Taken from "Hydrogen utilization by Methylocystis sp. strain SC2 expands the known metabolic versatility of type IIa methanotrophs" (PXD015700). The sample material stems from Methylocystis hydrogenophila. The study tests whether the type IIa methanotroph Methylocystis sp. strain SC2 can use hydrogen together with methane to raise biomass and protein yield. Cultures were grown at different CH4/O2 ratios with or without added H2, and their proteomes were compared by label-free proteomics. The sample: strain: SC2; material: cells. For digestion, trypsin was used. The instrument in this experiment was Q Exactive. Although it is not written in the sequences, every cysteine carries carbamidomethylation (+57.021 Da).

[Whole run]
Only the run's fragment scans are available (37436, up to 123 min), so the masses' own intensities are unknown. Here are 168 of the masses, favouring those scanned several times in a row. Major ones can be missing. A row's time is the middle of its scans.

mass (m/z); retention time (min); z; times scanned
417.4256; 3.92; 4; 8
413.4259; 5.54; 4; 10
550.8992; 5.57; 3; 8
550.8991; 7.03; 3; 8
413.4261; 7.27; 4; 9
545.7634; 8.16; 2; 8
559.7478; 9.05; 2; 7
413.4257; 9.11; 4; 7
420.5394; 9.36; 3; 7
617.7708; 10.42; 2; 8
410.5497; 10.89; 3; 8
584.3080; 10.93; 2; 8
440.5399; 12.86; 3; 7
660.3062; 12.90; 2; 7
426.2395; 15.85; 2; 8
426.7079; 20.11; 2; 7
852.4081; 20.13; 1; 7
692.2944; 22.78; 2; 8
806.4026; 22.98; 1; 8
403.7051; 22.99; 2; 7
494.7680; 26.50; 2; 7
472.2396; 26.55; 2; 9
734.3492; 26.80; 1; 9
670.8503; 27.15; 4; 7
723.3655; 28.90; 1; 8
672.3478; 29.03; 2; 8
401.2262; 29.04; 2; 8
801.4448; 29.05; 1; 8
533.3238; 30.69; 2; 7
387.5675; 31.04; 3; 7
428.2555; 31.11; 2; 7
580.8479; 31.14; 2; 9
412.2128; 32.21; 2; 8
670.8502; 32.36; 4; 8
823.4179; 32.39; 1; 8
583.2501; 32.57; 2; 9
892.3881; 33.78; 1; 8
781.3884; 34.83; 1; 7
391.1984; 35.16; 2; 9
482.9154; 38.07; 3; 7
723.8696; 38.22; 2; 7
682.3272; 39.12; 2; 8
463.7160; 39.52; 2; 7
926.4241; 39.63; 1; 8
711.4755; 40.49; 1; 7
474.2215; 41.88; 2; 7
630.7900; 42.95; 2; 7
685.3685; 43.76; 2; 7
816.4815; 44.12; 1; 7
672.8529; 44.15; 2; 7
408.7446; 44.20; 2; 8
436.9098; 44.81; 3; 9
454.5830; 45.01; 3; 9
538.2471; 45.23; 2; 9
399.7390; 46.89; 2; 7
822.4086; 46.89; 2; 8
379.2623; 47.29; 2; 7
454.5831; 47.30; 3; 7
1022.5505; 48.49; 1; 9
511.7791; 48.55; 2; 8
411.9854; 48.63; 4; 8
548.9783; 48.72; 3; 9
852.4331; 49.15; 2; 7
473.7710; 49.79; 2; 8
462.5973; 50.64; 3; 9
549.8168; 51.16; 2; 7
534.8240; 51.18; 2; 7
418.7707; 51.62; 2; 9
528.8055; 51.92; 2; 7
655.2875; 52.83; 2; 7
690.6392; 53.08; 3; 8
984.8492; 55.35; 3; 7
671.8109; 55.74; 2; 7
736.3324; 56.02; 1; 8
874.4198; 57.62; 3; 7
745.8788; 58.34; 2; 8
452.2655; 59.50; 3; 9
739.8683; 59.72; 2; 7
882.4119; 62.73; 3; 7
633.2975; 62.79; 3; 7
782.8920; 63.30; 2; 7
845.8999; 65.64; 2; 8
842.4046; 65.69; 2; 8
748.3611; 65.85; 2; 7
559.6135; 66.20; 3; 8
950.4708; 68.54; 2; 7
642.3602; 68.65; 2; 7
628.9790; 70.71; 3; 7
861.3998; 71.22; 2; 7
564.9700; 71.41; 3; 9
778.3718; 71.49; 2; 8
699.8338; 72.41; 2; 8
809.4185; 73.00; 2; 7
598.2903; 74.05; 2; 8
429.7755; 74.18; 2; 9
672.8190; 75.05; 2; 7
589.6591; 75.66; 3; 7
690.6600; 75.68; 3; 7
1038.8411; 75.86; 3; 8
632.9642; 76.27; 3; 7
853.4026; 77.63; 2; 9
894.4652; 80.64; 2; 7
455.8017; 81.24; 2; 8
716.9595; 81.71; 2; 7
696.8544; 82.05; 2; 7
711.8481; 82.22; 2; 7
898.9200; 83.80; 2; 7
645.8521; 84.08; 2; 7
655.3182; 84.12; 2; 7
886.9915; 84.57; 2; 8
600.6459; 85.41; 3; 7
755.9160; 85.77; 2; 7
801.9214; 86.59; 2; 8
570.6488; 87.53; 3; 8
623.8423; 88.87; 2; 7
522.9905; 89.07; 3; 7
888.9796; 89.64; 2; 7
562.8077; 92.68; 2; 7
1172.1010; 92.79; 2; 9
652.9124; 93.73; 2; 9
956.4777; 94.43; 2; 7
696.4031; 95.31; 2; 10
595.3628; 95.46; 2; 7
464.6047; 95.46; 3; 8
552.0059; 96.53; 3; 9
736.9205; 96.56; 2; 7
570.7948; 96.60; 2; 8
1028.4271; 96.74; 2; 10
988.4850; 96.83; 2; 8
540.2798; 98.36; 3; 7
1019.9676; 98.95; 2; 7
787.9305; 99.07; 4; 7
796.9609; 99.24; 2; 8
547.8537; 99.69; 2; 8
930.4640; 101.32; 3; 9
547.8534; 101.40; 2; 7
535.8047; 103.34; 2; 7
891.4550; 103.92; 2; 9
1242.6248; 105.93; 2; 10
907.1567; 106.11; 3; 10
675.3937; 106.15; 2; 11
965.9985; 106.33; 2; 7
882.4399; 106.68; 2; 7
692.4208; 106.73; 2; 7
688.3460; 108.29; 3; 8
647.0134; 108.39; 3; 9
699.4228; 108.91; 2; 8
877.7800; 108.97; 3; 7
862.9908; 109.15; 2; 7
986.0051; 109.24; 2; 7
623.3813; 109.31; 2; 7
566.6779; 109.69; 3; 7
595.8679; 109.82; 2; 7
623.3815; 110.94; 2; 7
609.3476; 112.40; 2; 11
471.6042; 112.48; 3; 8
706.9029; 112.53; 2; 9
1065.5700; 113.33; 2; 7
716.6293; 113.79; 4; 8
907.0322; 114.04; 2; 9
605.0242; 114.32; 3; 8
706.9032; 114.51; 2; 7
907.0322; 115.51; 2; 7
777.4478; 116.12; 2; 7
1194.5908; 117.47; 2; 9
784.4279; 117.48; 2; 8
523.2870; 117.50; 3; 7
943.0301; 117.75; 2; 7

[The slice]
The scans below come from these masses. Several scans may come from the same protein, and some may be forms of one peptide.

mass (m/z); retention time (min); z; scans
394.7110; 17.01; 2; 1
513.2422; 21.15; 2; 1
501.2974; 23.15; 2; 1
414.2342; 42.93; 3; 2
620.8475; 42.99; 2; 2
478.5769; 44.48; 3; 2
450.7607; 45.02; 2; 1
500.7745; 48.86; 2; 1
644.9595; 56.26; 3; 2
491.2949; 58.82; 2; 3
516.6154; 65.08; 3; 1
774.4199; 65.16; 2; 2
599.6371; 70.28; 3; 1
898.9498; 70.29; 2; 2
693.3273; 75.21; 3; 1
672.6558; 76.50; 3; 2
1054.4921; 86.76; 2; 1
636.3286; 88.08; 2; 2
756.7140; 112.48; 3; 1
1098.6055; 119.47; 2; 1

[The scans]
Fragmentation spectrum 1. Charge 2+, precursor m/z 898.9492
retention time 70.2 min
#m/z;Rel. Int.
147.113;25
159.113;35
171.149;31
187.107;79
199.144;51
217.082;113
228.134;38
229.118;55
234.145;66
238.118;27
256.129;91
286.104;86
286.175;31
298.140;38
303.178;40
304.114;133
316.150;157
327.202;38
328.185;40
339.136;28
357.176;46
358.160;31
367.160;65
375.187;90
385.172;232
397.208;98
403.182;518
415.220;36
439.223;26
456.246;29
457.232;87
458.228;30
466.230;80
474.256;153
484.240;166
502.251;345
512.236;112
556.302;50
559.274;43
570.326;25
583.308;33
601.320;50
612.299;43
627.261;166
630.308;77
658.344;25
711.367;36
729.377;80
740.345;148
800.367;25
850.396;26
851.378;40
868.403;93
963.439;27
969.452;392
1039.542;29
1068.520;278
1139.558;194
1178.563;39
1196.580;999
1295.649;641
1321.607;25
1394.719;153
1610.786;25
Leading candidate: VSSEVVGAVTQIDDYSK
Certainty: confident
Peak annotations: y11 1196.580, y12 1295.649, b4 403.182, y8 969.452, b5 502.251, y9 1068.520, b4-H2O 385.172, y10 1139.558, b5-H2O 484.240, y5 627.261, int. SEV 316.150, a5 474.256, y13 1394.719, y6 740.345, int. SSE 304.114, int. SE 217.082, y4 512.236, y3 397.208, y7 868.403, b3-H2O 256.129, a4 375.187, int. SSE-H2O 286.104, b8 729.377, b2 187.107, y2 234.145, int. EV 229.118, int. VV 199.144, b6 601.320, int. QID 357.176, int. EVV 328.185, y7-NH3 851.378, y11-H2O 1178.563, int. SEV-H2O 298.140, int. VVGA 327.202, int. VGA 228.134, b8-H2O 711.367, int. SEVV 415.220, a2 159.113, b6-H2O 583.308, int. VV-CO 171.149, int. TQID 458.228, b11-H2O 1039.542, y7-H2O 850.396, y1 147.113, y15 1610.786, b7 658.344

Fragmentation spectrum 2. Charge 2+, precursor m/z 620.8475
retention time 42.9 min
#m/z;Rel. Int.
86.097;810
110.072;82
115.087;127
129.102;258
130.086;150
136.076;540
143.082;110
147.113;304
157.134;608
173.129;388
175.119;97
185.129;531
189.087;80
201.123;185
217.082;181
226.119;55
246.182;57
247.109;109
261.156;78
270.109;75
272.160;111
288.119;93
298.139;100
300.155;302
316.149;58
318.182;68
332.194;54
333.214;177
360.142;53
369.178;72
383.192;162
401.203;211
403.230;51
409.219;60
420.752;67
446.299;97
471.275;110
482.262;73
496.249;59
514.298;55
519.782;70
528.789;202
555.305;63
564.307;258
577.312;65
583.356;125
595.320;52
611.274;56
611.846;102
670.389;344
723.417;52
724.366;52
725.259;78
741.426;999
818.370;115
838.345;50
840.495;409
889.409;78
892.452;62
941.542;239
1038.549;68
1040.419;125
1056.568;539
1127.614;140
Leading candidate: LADTVASHLSVK
Certainty: confident
Peak annotations: y7 741.426, Imm-L/I 86.097, a2 157.134, y10 1056.568, b2 185.129, y8 840.495, int. TV-CO 173.129, y6 670.389, y1 147.113, b3 300.155, y1-H2O 129.102, y11^2 564.307, y9 941.542, b4 401.203, y10^2 528.789, int. TV 201.123, int. DT 217.082, y3 333.214, b4-H2O 383.192, y1-NH3 130.086, y11 1127.614, y5 583.356, a3 272.160, y9^2 471.275, precursor-H2O^2 611.846, int. DTV-H2O 298.139, y4 446.299, int. ADT 288.119, Imm-H 110.072, int. DT-CO 189.087, int. ADT-H2O 270.109, b5-H2O 482.262, y10-H2O^2 519.782, y10-H2O 1038.549, y8^2 420.752, y11-H2O^2 555.305, int. ASHL 409.219, int. DTV 316.149, y2 246.182, y7-H2O 723.417

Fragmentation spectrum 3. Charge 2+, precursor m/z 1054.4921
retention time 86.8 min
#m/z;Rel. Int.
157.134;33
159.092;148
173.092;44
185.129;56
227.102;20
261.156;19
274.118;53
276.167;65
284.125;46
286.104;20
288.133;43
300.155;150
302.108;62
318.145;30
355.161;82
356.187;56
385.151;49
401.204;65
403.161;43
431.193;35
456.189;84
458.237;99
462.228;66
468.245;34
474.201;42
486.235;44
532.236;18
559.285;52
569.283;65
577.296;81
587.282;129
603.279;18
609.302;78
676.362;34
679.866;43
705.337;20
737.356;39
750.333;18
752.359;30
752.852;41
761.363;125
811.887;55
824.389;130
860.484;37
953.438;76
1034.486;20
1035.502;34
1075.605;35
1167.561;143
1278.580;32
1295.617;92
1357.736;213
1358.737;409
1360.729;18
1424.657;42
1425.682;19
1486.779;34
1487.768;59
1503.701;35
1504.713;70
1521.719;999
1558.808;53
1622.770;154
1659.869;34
Leading candidate: unassigned

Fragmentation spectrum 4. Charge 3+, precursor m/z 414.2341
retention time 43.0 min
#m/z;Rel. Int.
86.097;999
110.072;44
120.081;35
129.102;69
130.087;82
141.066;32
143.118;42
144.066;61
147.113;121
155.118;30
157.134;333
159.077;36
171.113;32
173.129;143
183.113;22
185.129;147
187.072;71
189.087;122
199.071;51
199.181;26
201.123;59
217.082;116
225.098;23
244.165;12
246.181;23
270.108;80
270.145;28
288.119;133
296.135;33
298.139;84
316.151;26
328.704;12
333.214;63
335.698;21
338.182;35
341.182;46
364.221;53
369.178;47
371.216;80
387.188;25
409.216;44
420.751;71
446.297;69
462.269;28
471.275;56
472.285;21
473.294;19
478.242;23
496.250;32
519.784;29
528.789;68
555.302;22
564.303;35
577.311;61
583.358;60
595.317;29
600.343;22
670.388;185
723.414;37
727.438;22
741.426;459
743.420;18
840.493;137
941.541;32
The same neutral mass as scan 2, at another charge and at about the same time. Shared peaks include that scan's y6, y7, y8, y8^2, y9, y9^2, y10^2 and y11^2.
Leading candidate: LADTVASHLSVK
Certainty: confident
Peak annotations: Imm-L/I 86.097, y7 741.426, a2 157.134, y6 670.388, b2 185.129, int. TV-CO 173.129, y8 840.493, int. ADT 288.119, int. DT-CO 189.087, y1 147.113, int. DT 217.082, int. DTV-H2O 298.139, y1-NH3 130.087, int. ADT-H2O 270.108, y7^2 371.216, int. AD 187.072, y8^2 420.751, y1-H2O 129.102, y4 446.297, y10^2 528.789, y3 333.214, y5 583.358, int. TV 201.123, y9^2 471.275, int. DT-H2O 199.071, Imm-H 110.072, int. ASHL 409.216, int. VA-CO 143.118, y7-H2O 723.414, int. AS 159.077, y11^2 564.303, int. SHL 338.182, int. ASH 296.135, int. AS-H2O 141.066, y9 941.541, int. VA 171.113, y10-H2O^2 519.784, y9-H2O^2 462.269, int. DTV 316.151, int. ADTV 387.188, int. SH 225.098, y2 246.181, int. TV-H2O 183.113, y11-H2O^2 555.302, y6^2 335.698

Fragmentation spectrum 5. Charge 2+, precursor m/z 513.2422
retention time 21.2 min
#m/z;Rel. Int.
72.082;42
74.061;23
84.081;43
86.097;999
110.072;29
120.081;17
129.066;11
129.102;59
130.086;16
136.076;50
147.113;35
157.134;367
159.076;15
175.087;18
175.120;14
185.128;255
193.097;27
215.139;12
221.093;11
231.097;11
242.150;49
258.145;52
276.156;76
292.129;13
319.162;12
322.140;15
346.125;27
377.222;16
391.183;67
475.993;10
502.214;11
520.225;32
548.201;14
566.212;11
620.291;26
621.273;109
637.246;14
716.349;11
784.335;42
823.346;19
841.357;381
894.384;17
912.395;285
Leading candidate: IAGYTEDEK
Certainty: confident
Peak annotations: Imm-L/I 86.097, y7 841.357, a2 157.134, y8 912.395, b2 185.128, y5 621.273, y2 276.156, y3 391.183, y1-H2O 129.102, y2-H2O 258.145, Imm-Y 136.076, b3 242.150, Imm-K-NH3 84.081, y6 784.335, y1 147.113, y4 520.225, int. TED 346.125, int. GY-CO 193.097, Imm-T 74.061, y7-H2O 823.346, y8-H2O 894.384, y1-NH3 130.086, int. GYT 322.140, int. AGY 292.129, int. TE 231.097, y4-H2O 502.214, int. GY 221.093, int. AG 129.066

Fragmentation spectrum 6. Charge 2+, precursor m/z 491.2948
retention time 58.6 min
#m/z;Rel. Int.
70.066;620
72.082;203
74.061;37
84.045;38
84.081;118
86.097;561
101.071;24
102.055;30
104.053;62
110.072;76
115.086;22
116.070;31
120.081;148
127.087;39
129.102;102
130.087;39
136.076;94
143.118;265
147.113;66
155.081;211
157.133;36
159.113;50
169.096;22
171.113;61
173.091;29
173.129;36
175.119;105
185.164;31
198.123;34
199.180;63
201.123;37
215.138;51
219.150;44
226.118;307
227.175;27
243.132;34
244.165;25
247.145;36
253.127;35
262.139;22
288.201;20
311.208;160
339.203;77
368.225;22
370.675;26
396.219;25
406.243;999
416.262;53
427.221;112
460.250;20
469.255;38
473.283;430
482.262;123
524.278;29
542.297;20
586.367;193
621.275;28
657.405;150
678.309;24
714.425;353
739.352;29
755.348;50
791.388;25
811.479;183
Leading candidate: GIPGAIGGALR
Certainty: confident
Peak annotations: y9^2 406.243, Imm-P 70.066, Imm-L/I 86.097, y5 473.283, y8 714.425, int. PGA 226.118, a2 143.118, int. PG 155.081, y6 586.367, y9 811.479, y7 657.405, y1 175.119, int. IPGA 339.203, b2 171.113, y4 416.262, int. PG-CO 127.087, y2 288.201

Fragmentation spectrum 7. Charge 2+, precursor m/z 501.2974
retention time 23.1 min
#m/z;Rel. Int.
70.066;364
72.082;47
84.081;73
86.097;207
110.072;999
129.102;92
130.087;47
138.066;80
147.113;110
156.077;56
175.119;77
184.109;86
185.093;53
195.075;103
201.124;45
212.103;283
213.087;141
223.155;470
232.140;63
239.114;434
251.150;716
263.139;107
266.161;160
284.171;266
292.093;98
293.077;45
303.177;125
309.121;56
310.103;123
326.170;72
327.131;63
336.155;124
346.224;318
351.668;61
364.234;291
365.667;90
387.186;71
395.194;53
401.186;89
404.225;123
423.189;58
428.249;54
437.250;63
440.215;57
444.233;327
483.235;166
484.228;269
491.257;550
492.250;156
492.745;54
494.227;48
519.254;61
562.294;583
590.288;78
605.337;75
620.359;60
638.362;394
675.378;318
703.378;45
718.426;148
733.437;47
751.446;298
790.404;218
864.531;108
Leading candidate: HLIPSAVHK
Certainty: confident
Peak annotations: Imm-H 110.072, b2 251.150, a2 223.155, y6 638.362, Imm-P 70.066, b3-H2O 346.224, y7 751.446, b3 364.234, y2 284.171, Imm-L/I 86.097, y2-H2O 266.161, b7 718.426, y1 147.113, y8 864.531, y1-H2O 129.102, Imm-K-NH3 84.081, y4-NH3 437.250, b8^2 428.249, int. PS 185.093, Imm-V 72.082, y1-NH3 130.087, y7-H2O 733.437

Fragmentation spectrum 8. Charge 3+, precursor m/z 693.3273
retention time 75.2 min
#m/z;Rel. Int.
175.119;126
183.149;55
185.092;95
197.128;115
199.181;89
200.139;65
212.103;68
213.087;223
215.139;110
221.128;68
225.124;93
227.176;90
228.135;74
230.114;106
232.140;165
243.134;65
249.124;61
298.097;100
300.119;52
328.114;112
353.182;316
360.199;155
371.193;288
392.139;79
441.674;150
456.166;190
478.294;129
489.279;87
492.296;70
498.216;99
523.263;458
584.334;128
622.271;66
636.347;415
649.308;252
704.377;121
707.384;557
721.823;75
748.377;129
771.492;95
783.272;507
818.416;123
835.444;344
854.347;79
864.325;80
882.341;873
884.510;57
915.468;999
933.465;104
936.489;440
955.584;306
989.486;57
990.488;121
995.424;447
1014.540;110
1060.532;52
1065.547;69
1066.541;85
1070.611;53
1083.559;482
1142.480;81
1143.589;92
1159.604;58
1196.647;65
Leading candidate: HCSAPDDVIFTQALYQGR
Certainty: confident
Peak annotations: b8 882.341, y6 707.384, b7 783.272, y9 1083.559, y4 523.263, b9 995.424, y8 936.489, y5 636.347, y7 835.444, int. PD 213.087, b4 456.166, y2 232.140, y3 360.199, b8^2 441.674, y1 175.119, y7-NH3 818.416, int. PDD 328.114, int. TQ 230.114, b2 298.097, b9^2 498.216, int. PD-CO 185.092, y9-NH3 1066.541, b8-H2O 864.325, b7^2 392.139, a8 854.347, b13^2 721.823, y9-H2O 1065.547, int. FT-CO 221.128, int. TQ-H2O 212.103, b11^2 622.271, y10 1196.647, int. FT 249.124

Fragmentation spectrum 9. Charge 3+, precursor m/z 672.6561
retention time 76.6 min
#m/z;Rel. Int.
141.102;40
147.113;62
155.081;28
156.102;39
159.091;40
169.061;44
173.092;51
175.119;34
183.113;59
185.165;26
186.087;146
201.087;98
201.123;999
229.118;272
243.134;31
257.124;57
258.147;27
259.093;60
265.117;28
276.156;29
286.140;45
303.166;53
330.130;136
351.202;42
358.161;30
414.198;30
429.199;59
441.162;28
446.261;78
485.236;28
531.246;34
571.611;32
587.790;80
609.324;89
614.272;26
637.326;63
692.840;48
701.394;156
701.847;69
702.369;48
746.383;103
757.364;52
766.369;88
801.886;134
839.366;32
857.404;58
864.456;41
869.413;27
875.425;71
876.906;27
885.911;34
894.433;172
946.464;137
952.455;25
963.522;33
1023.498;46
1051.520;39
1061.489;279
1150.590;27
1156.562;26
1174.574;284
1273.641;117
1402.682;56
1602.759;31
Leading candidate: DLGQAEEVLDAEH(ox)FGLEK
Certainty: doubtful
Peak annotations: a2 201.123, y10 1174.574, y9 1061.489, b2 229.118, y16^2 894.433, int. GQ 186.087, y8 946.464, int. AEE 330.130, y14^2 801.886, y11 1273.641, y6 746.383, int. AE 201.087, y13^2 766.369, y10^2 587.790, y4 446.261, y7 875.425, y12^2 701.847, y11^2 637.326, y1 147.113, int. EE 259.093, int. AEEV 429.199, int. GQA 257.124, y12 1402.682, y13-H2O^2 757.364, int. AE-CO 173.092, y12-H2O^2 692.840, b3 286.140, y9^2 531.246, y16-NH3^2 885.911, y14 1602.759, int. LE 243.134, int. EEV 358.161, b4 414.198, y2 276.156, b5 485.236, a3 258.147, b6 614.272, y10-H2O 1156.562

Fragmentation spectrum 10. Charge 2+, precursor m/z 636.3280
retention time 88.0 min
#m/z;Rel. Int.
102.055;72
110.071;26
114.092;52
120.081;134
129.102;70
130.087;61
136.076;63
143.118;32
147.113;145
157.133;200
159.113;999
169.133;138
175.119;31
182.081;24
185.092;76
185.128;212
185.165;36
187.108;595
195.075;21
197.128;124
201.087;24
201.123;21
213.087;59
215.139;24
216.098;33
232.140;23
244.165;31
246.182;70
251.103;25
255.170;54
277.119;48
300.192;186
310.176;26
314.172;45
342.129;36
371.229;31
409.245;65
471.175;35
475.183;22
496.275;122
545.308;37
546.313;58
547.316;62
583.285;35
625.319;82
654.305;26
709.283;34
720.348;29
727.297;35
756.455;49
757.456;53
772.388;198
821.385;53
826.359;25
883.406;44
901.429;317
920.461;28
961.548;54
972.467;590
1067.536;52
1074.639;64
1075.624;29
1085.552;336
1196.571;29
Leading candidate: SVIAEFESYVK
Certainty: confident
Peak annotations: a2 159.113, b2 187.108, y8 972.467, y9 1085.552, y7 901.429, int. IA 185.128, int. IA-CO 157.133, y6 772.388, b3 300.192, y1 147.113, Imm-F 120.081, y4 496.275, y5 625.319, Imm-E 102.055, y2 246.182, y1-H2O 129.102, y3 409.245, Imm-Y 136.076, y1-NH3 130.087, y9-H2O 1067.536, int. EF 277.119, int. IAE 314.172, b4 371.229, int. SY 251.103, int. AE 201.087

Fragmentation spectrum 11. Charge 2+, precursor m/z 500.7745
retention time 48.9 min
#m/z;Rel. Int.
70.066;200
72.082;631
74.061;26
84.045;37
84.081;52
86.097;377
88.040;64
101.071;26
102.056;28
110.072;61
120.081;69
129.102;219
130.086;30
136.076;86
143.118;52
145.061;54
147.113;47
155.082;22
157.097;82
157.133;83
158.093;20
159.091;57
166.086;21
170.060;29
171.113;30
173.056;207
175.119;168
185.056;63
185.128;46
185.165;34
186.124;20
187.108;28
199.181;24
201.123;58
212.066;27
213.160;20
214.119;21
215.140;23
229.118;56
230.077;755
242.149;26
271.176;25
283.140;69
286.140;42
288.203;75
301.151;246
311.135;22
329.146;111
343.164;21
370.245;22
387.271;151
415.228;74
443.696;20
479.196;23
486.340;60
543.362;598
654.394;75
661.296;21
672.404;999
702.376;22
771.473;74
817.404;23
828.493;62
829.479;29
Leading candidate: DGGVEGVVIR
Certainty: confident
Peak annotations: y6 672.404, b3 230.077, Imm-V 72.082, y5 543.362, Imm-L/I 86.097, a4 301.151, int. GV-CO 129.102, b2 173.056, y1 175.119, y3 387.271, b4 329.146, int. GV 157.097, y2 288.203, y6-H2O 654.394, y7 771.473, a1 88.040, y8 828.493, y4 486.340, int. VE-CO 201.123, int. VE 229.118, a2 145.061, int. GVE 286.140, Imm-E-H2O 84.045, int. VI-CO 185.165, Imm-E 102.056, b3-H2O 212.066, y2-NH3 271.176, y3-NH3 370.245, b4-H2O 311.135, int. GGVE 343.164, int. GGV 214.119, int. VI 213.160, y1-NH3 158.093

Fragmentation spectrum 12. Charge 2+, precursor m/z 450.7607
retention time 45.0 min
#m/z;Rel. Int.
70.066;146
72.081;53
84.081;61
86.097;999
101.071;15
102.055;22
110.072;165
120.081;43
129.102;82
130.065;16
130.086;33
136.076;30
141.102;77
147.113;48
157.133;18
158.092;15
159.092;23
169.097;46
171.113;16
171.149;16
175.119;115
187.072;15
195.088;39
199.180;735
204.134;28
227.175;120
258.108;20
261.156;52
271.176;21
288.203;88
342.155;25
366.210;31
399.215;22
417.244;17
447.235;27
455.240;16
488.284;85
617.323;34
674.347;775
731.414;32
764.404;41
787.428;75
Leading candidate: LIGEAELR
Certainty: confident
Peak annotations: Imm-L/I 86.097, y6 674.347, a2 199.180, b2 227.175, y1 175.119, y2 288.203, y4 488.284, y7 787.428, y5 617.323, Imm-E 102.055, y2-NH3 271.176, int. GEA 258.108, y3 417.244, int. IG 171.113, y1-NH3 158.092, int. GE 187.072

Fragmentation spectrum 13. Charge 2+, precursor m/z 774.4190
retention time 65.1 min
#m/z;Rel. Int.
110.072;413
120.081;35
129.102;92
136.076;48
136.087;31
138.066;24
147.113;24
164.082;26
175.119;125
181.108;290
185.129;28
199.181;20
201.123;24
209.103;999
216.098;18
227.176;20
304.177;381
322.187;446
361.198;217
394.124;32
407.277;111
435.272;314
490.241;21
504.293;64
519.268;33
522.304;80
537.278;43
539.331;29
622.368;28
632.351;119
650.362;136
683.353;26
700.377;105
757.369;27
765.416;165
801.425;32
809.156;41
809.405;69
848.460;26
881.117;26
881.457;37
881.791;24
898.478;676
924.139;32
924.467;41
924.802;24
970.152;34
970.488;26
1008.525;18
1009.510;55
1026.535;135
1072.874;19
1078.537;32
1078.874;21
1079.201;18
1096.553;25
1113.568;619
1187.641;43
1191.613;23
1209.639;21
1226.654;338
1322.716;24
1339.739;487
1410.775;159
Leading candidate: HALISQPTPIEWR
Certainty: confident
Peak annotations: b2 209.103, y7 898.478, y9 1113.568, y11 1339.739, b3 322.187, Imm-H 110.072, b3-H2O 304.177, y10 1226.654, b4 435.272, a2 181.108, y2 361.198, precursor-H2O^2 765.416, y12 1410.775, b6 650.362, y8 1026.535, y1 175.119, b6-H2O 632.351, a4 407.277, y5 700.377, b5 522.304, b5-H2O 504.293, y8-NH3 1009.510, b11 1187.641, y7-NH3 881.457, y6 801.425, int. AL 185.129, a6 622.368, b8 848.460, y5-NH3 683.353, y11-NH3 1322.716, int. IS 201.123, y3 490.241, int. LI-CO 199.181, int. LI 227.176, y8-H2O 1008.525, int. SQ 216.098

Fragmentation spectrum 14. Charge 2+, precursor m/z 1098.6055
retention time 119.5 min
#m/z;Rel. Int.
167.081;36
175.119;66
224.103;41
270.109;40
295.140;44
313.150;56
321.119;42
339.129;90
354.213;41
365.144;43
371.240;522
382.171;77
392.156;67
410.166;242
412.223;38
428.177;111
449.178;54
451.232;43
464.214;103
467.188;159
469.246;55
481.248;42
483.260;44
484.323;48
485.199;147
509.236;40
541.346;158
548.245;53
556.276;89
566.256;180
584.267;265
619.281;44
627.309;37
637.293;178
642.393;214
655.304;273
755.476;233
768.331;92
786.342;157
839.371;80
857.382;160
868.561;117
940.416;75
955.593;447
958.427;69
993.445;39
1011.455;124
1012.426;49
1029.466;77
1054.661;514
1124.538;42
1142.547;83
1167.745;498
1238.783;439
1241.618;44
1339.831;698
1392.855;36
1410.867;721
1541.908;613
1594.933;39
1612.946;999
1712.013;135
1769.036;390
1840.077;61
Leading candidate: DGPSAGVAMATAIVSIITGIPVR
Certainty: confident
Peak annotations: y16 1612.946, y14 1410.867, y13 1339.831, y15 1541.908, y3 371.240, y10 1054.661, y11 1167.745, y9 955.593, y12 1238.783, y18 1769.036, b8 655.304, b7 584.267, b5-H2O 410.166, y7 755.476, y6 642.393, b7-H2O 566.256, b8-H2O 637.293, b10 857.382, b6-H2O 467.188, y5 541.346, b9 786.342, b6 485.199, y17 1712.013, b12-H2O 1011.455, y8 868.561, b5 428.177, b9-H2O 768.331, b4-H2O 339.129, a7 556.276, b13 1142.547, b10-H2O 839.371, b12 1029.466, b11-H2O 940.416, b11 958.427, y1 175.119, y19 1840.077, int. GPSA 313.150, y4 484.323, int. PSAGVA 483.260, b14 1241.618, b13-H2O 1124.538, y3-NH3 354.213, b3 270.109, y16-H2O 1594.933, a8 627.309, y14-H2O 1392.855

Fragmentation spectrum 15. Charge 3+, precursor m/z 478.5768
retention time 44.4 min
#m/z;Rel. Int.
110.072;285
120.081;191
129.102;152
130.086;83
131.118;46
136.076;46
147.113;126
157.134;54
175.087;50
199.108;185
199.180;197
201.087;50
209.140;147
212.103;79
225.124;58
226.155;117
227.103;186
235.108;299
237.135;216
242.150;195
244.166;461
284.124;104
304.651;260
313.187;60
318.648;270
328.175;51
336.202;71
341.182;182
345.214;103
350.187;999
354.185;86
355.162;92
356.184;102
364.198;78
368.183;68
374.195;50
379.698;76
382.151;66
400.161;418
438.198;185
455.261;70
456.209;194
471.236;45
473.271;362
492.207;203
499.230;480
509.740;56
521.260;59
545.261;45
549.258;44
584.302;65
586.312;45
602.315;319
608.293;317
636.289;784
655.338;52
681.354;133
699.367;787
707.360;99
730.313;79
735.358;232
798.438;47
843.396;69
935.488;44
Leading candidate: DFHVHVPEGATPK
Certainty: confident
Peak annotations: y7^2 350.187, y7 699.367, b5 636.289, b4 499.230, y2 244.166, b3 400.161, y5 473.271, y6 602.315, a5 608.293, a2 235.108, Imm-H 110.072, b5^2 318.648, b6 735.358, int. HV 237.135, int. PEGAT 456.209, Imm-F 120.081, int. PE 227.103, int. TP 199.108, y7-H2O^2 341.182, y1-H2O 129.102, int. HV-CO 209.140, y7-H2O 681.354, y1 147.113, y2-H2O 226.155, int. PEG 284.124, y3 345.214, a6 707.360, int. PEGA 355.162, y1-NH3 130.086, int. VHV 336.202, y5-H2O 455.261, b6^2 368.183, b3-H2O 382.151, y6-H2O 584.302, int. FHVH 521.260, b9^2 509.740, int. HVH 374.195, y8 798.438, y11^2 586.312, a4 471.236, b10^2 545.261, y9 935.488

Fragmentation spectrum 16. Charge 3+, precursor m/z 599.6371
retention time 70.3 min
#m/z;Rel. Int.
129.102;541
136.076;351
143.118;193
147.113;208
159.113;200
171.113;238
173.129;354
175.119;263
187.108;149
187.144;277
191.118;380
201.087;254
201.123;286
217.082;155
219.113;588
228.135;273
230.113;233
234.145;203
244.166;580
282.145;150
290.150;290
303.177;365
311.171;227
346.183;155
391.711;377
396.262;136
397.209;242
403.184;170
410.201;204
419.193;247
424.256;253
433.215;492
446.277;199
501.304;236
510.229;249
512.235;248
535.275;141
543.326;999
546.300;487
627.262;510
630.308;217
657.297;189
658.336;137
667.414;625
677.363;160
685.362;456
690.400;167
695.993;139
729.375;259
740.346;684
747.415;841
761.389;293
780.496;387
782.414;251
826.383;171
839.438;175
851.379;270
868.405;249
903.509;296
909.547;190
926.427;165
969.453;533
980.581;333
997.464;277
Same neutral mass as scan 1, at another charge and at about the same time. The peaks in common include that scan's y1, y2, y3, y4, y5, y6, y7 and y8.
Leading candidate: VSSEVVGAVTQIDDYSK
Certainty: confident
Peak annotations: y6 740.346, y1-H2O 129.102, y8 969.453, y5 627.262, Imm-Y 136.076, int. VGA 228.135, y7-NH3 851.379, b8 729.375, y7 868.405, y4 512.235, y3 397.209, y1 147.113, y2 234.145, a2 159.113, b4 403.184, b2 187.108, b7 658.336

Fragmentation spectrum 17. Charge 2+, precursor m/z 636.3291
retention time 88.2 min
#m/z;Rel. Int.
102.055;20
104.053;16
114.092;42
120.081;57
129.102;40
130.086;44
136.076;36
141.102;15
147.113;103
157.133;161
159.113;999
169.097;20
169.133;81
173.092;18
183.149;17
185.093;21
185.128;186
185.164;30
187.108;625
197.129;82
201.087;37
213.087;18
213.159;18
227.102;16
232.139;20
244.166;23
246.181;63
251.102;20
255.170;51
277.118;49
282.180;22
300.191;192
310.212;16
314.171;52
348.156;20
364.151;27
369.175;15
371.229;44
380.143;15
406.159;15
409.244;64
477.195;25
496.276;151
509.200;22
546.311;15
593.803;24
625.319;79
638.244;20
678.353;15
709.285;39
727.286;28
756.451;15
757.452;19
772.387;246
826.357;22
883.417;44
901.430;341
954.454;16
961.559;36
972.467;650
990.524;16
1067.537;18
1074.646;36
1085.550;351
Same precursor as scan 10 and at about the same time. The peaks in common include scan 10's y2, y3, y4, y5, y6, y7, y8 and y9.
Leading candidate: SVIAEFESYVK
Certainty: confident
Peak annotations: a2 159.113, y8 972.467, b2 187.108, y9 1085.550, y7 901.430, y6 772.387, b3 300.191, int. IA 185.128, int. IA-CO 157.133, y4 496.276, y1 147.113, y5 625.319, y3 409.244, y2 246.181, Imm-F 120.081, int. IAE 314.171, int. EF 277.118, y7-H2O 883.417, b4 371.229, y1-NH3 130.086, y1-H2O 129.102, int. AE 201.087, Imm-Y 136.076, int. VI-CO 185.164, int. FES 364.151, int. AEFE 477.195, b3-H2O 282.180, int. SY 251.102, b2-H2O 169.097, Imm-E 102.055, int. AEF 348.156, y9-H2O 1067.537, int. AE-CO 173.092, int. VI 213.159, y8-H2O 954.454, int. EFE 406.159, int. ESY 380.143

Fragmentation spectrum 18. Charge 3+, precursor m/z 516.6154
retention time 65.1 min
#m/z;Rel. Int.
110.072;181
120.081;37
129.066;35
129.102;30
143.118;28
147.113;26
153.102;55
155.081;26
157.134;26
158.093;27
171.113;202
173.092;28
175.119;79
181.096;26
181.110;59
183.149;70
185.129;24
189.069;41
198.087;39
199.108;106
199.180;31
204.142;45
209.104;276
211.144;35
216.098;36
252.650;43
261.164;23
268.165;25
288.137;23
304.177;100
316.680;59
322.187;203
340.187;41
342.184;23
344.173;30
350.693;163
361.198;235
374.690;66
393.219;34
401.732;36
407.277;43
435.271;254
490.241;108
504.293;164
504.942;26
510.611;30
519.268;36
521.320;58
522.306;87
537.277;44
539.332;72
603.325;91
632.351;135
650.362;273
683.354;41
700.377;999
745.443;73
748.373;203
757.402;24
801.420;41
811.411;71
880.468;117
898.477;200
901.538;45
The same neutral mass as scan 13, in a different charge state and at about the same time. The peaks in common include that scan's b5, b6, y1, y2, y3, y5, y6 and y7.
Leading candidate: HALISQPTPIEWR
Certainty: confident
Peak annotations: y5 700.377, b2 209.104, b6 650.362, b4 435.271, y2 361.198, b3 322.187, int. PT-CO 171.113, y7 898.477, Imm-H 110.072, b5-H2O 504.293, y5^2 350.693, b6-H2O 632.351, y7-H2O 880.468, y3 490.241, int. PT 199.108, b3-H2O 304.177, y4 603.325, b5 522.306, y1 175.119, int. PI-CO 183.149, a2 181.110, b6-H2O^2 316.680, a4 407.277, b5-H2O^2 252.650, int. PIE 340.187, y5-NH3 683.354, y6 801.420, int. SQ-H2O 198.087, int. SQ 216.098, int. PI 211.144, precursor-H2O^3 510.611, y2-NH3 344.173, y1-NH3 158.093, int. PT-H2O 181.096, int. AL-CO 157.134, int. AL 185.129

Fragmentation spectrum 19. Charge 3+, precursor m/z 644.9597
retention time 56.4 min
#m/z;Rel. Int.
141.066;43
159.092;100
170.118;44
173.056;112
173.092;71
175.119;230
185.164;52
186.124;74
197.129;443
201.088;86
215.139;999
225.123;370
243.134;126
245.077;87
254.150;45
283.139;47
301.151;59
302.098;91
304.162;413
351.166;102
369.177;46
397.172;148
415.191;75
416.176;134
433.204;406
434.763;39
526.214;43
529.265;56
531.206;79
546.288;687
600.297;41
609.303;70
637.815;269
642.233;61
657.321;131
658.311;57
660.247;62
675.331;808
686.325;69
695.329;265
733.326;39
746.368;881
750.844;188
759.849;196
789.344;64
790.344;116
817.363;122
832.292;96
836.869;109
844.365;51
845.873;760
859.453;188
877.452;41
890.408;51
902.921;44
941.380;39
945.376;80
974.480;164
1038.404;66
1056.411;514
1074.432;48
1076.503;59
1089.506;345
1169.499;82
Leading candidate: ELGDEDGKDDLAELEER
Certainty: confident
Peak annotations: a2 215.139, y6 746.368, y5 675.331, y15^2 845.873, y4 546.288, b10-H2O 1056.411, y2 304.162, y3 433.204, b2-H2O 225.123, y9 1089.506, y11^2 637.815, y12^2 695.329, y1 175.119, y13^2 759.849, b14^2 750.844, y7 859.453, y8 974.480, b4-H2O 397.172, y3-NH3 416.176, y5-H2O 657.321, b2 243.134, y14^2 817.363, int. GD 173.056, y15-H2O^2 836.869, int. GDE 302.098, int. DE 245.077, int. AE 201.088, b11-H2O 1169.499, y3-H2O 415.191, int. GK 186.124, int. AE-CO 173.092, y10^2 609.303, y12-H2O^2 686.325, int. DGK 301.151, y4-NH3 529.265, b8 844.365, b10 1074.432, b5-H2O 526.214, y10-H2O^2 600.297, b9-H2O 941.380

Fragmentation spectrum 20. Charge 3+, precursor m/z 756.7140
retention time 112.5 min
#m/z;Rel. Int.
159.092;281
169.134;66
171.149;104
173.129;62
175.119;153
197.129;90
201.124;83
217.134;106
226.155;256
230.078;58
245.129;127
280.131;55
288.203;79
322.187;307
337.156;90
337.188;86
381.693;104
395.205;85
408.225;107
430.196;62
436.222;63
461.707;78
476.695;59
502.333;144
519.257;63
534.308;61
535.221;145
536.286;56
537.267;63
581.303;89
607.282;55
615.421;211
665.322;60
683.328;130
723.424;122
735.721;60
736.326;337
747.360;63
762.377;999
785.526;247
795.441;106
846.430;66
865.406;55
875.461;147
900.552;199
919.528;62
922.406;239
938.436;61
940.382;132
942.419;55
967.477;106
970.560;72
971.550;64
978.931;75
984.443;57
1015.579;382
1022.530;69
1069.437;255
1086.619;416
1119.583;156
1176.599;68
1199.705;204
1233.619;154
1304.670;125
Leading candidate: HGLSPDEWM(ox)IADDGLLTLIR
Certainty: confident
Peak annotations: y10 1086.619, y9 1015.579, b7 736.326, Imm-W 159.092, b9 1069.437, y7 785.526, b8 922.406, y5 615.421, y11 1199.705, y8 900.552, y1 175.119, b9^2 535.221, y4 502.333, b4 395.205, y2 288.203, b8^2 461.707, b6 607.282

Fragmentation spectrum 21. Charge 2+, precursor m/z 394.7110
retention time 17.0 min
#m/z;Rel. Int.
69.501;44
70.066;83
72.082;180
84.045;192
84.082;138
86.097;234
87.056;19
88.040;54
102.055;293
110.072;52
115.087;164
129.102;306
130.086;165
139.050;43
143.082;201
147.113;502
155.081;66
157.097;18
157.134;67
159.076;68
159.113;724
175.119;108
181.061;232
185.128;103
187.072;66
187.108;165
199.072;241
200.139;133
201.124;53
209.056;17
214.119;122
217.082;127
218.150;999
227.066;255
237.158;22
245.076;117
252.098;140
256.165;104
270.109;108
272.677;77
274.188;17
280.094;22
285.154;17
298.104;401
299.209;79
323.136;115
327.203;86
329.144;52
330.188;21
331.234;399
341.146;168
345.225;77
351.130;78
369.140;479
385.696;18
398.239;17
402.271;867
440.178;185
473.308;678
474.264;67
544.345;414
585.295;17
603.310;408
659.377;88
Leading candidate: EDAAAIAK
Certainty: confident
Peak annotations: y2 218.150, y4 402.271, y5 473.308, y1 147.113, b4-H2O 369.140, y6 544.345, b3-H2O 298.104, y3 331.234, y1-H2O 129.102, a1 102.055, b2-H2O 227.066, Imm-L/I 86.097, int. AA 143.082, Imm-E-H2O 84.045, b5-H2O 440.178, y1-NH3 130.086, int. AA-CO 115.087, Imm-K-NH3 84.082, y2-H2O 200.139, a2 217.082, int. AAA 214.119, b2 245.076, int. AAI 256.165, int. AI 185.128, y7 659.377, int. AAAI 327.203, y6^2 272.677, int. DA-CO 159.076, int. AI-CO 157.134, int. DA 187.072, Imm-D 88.040, y2-NH3 201.124, int. DAAA 329.144, y5^2 237.158, y7^2 330.188

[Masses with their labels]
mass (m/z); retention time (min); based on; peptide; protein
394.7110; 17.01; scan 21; EDAAAIAK; lon
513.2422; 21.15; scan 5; IAGYTEDEK; lon
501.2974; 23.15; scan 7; HLIPSAVHK; lon
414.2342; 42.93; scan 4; LADTVASHLSVK; lon
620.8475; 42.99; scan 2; LADTVASHLSVK; lon
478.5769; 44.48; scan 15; DFHVHVPEGATPK; lon
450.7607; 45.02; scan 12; LIGEAELR; Uncharacterized protein (A0A3G8M516)
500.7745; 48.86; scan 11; DGGVEGVVIR; murB
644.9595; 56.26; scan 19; ELGDEDGKDDLAELEER; lon
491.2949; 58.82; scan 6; GIPGAIGGALR; murB
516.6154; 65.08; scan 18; HALISQPTPIEWR; lon
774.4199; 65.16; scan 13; HALISQPTPIEWR; lon
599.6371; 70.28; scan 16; VSSEVVGAVTQIDDYSK; lon
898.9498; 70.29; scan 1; VSSEVVGAVTQIDDYSK; lon
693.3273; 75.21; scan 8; HCSAPDDVIFTQALYQGR; murB
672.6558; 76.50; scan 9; DLGQAEEVLDAEH(ox)FGLEK (only a guess); lon, if the peptide is right
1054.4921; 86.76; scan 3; unassigned; -
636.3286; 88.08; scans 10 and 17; SVIAEFESYVK; lon
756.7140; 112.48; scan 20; HGLSPDEWM(ox)IADDGLLTLIR; lon
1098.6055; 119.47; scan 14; DGPSAGVAMATAIVSIITGIPVR; lon

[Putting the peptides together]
- Scans 1, 2, 4, 5, 7, 10, 13, 14, 15, 16, 17, 18, 19, 20 and 21: 11 peptides of Lon protease (lon, A0ABX6ELR3, Methylocystis rosea). These scans cover residues 139-149, 154-182, 246-262, 495-503, 510-538, 667-702 and 773-793 of its 807 residues. Scan 9 may belong here too.
- Scans 6, 8 and 11: 3 peptides of UDP-N-acetylenolpyruvoylglucosamine reductase (murB, A0A3G8M5R2, Methylocystis rosea). These scans cover residues 77-86, 131-141 and 181-198 of its 306 residues.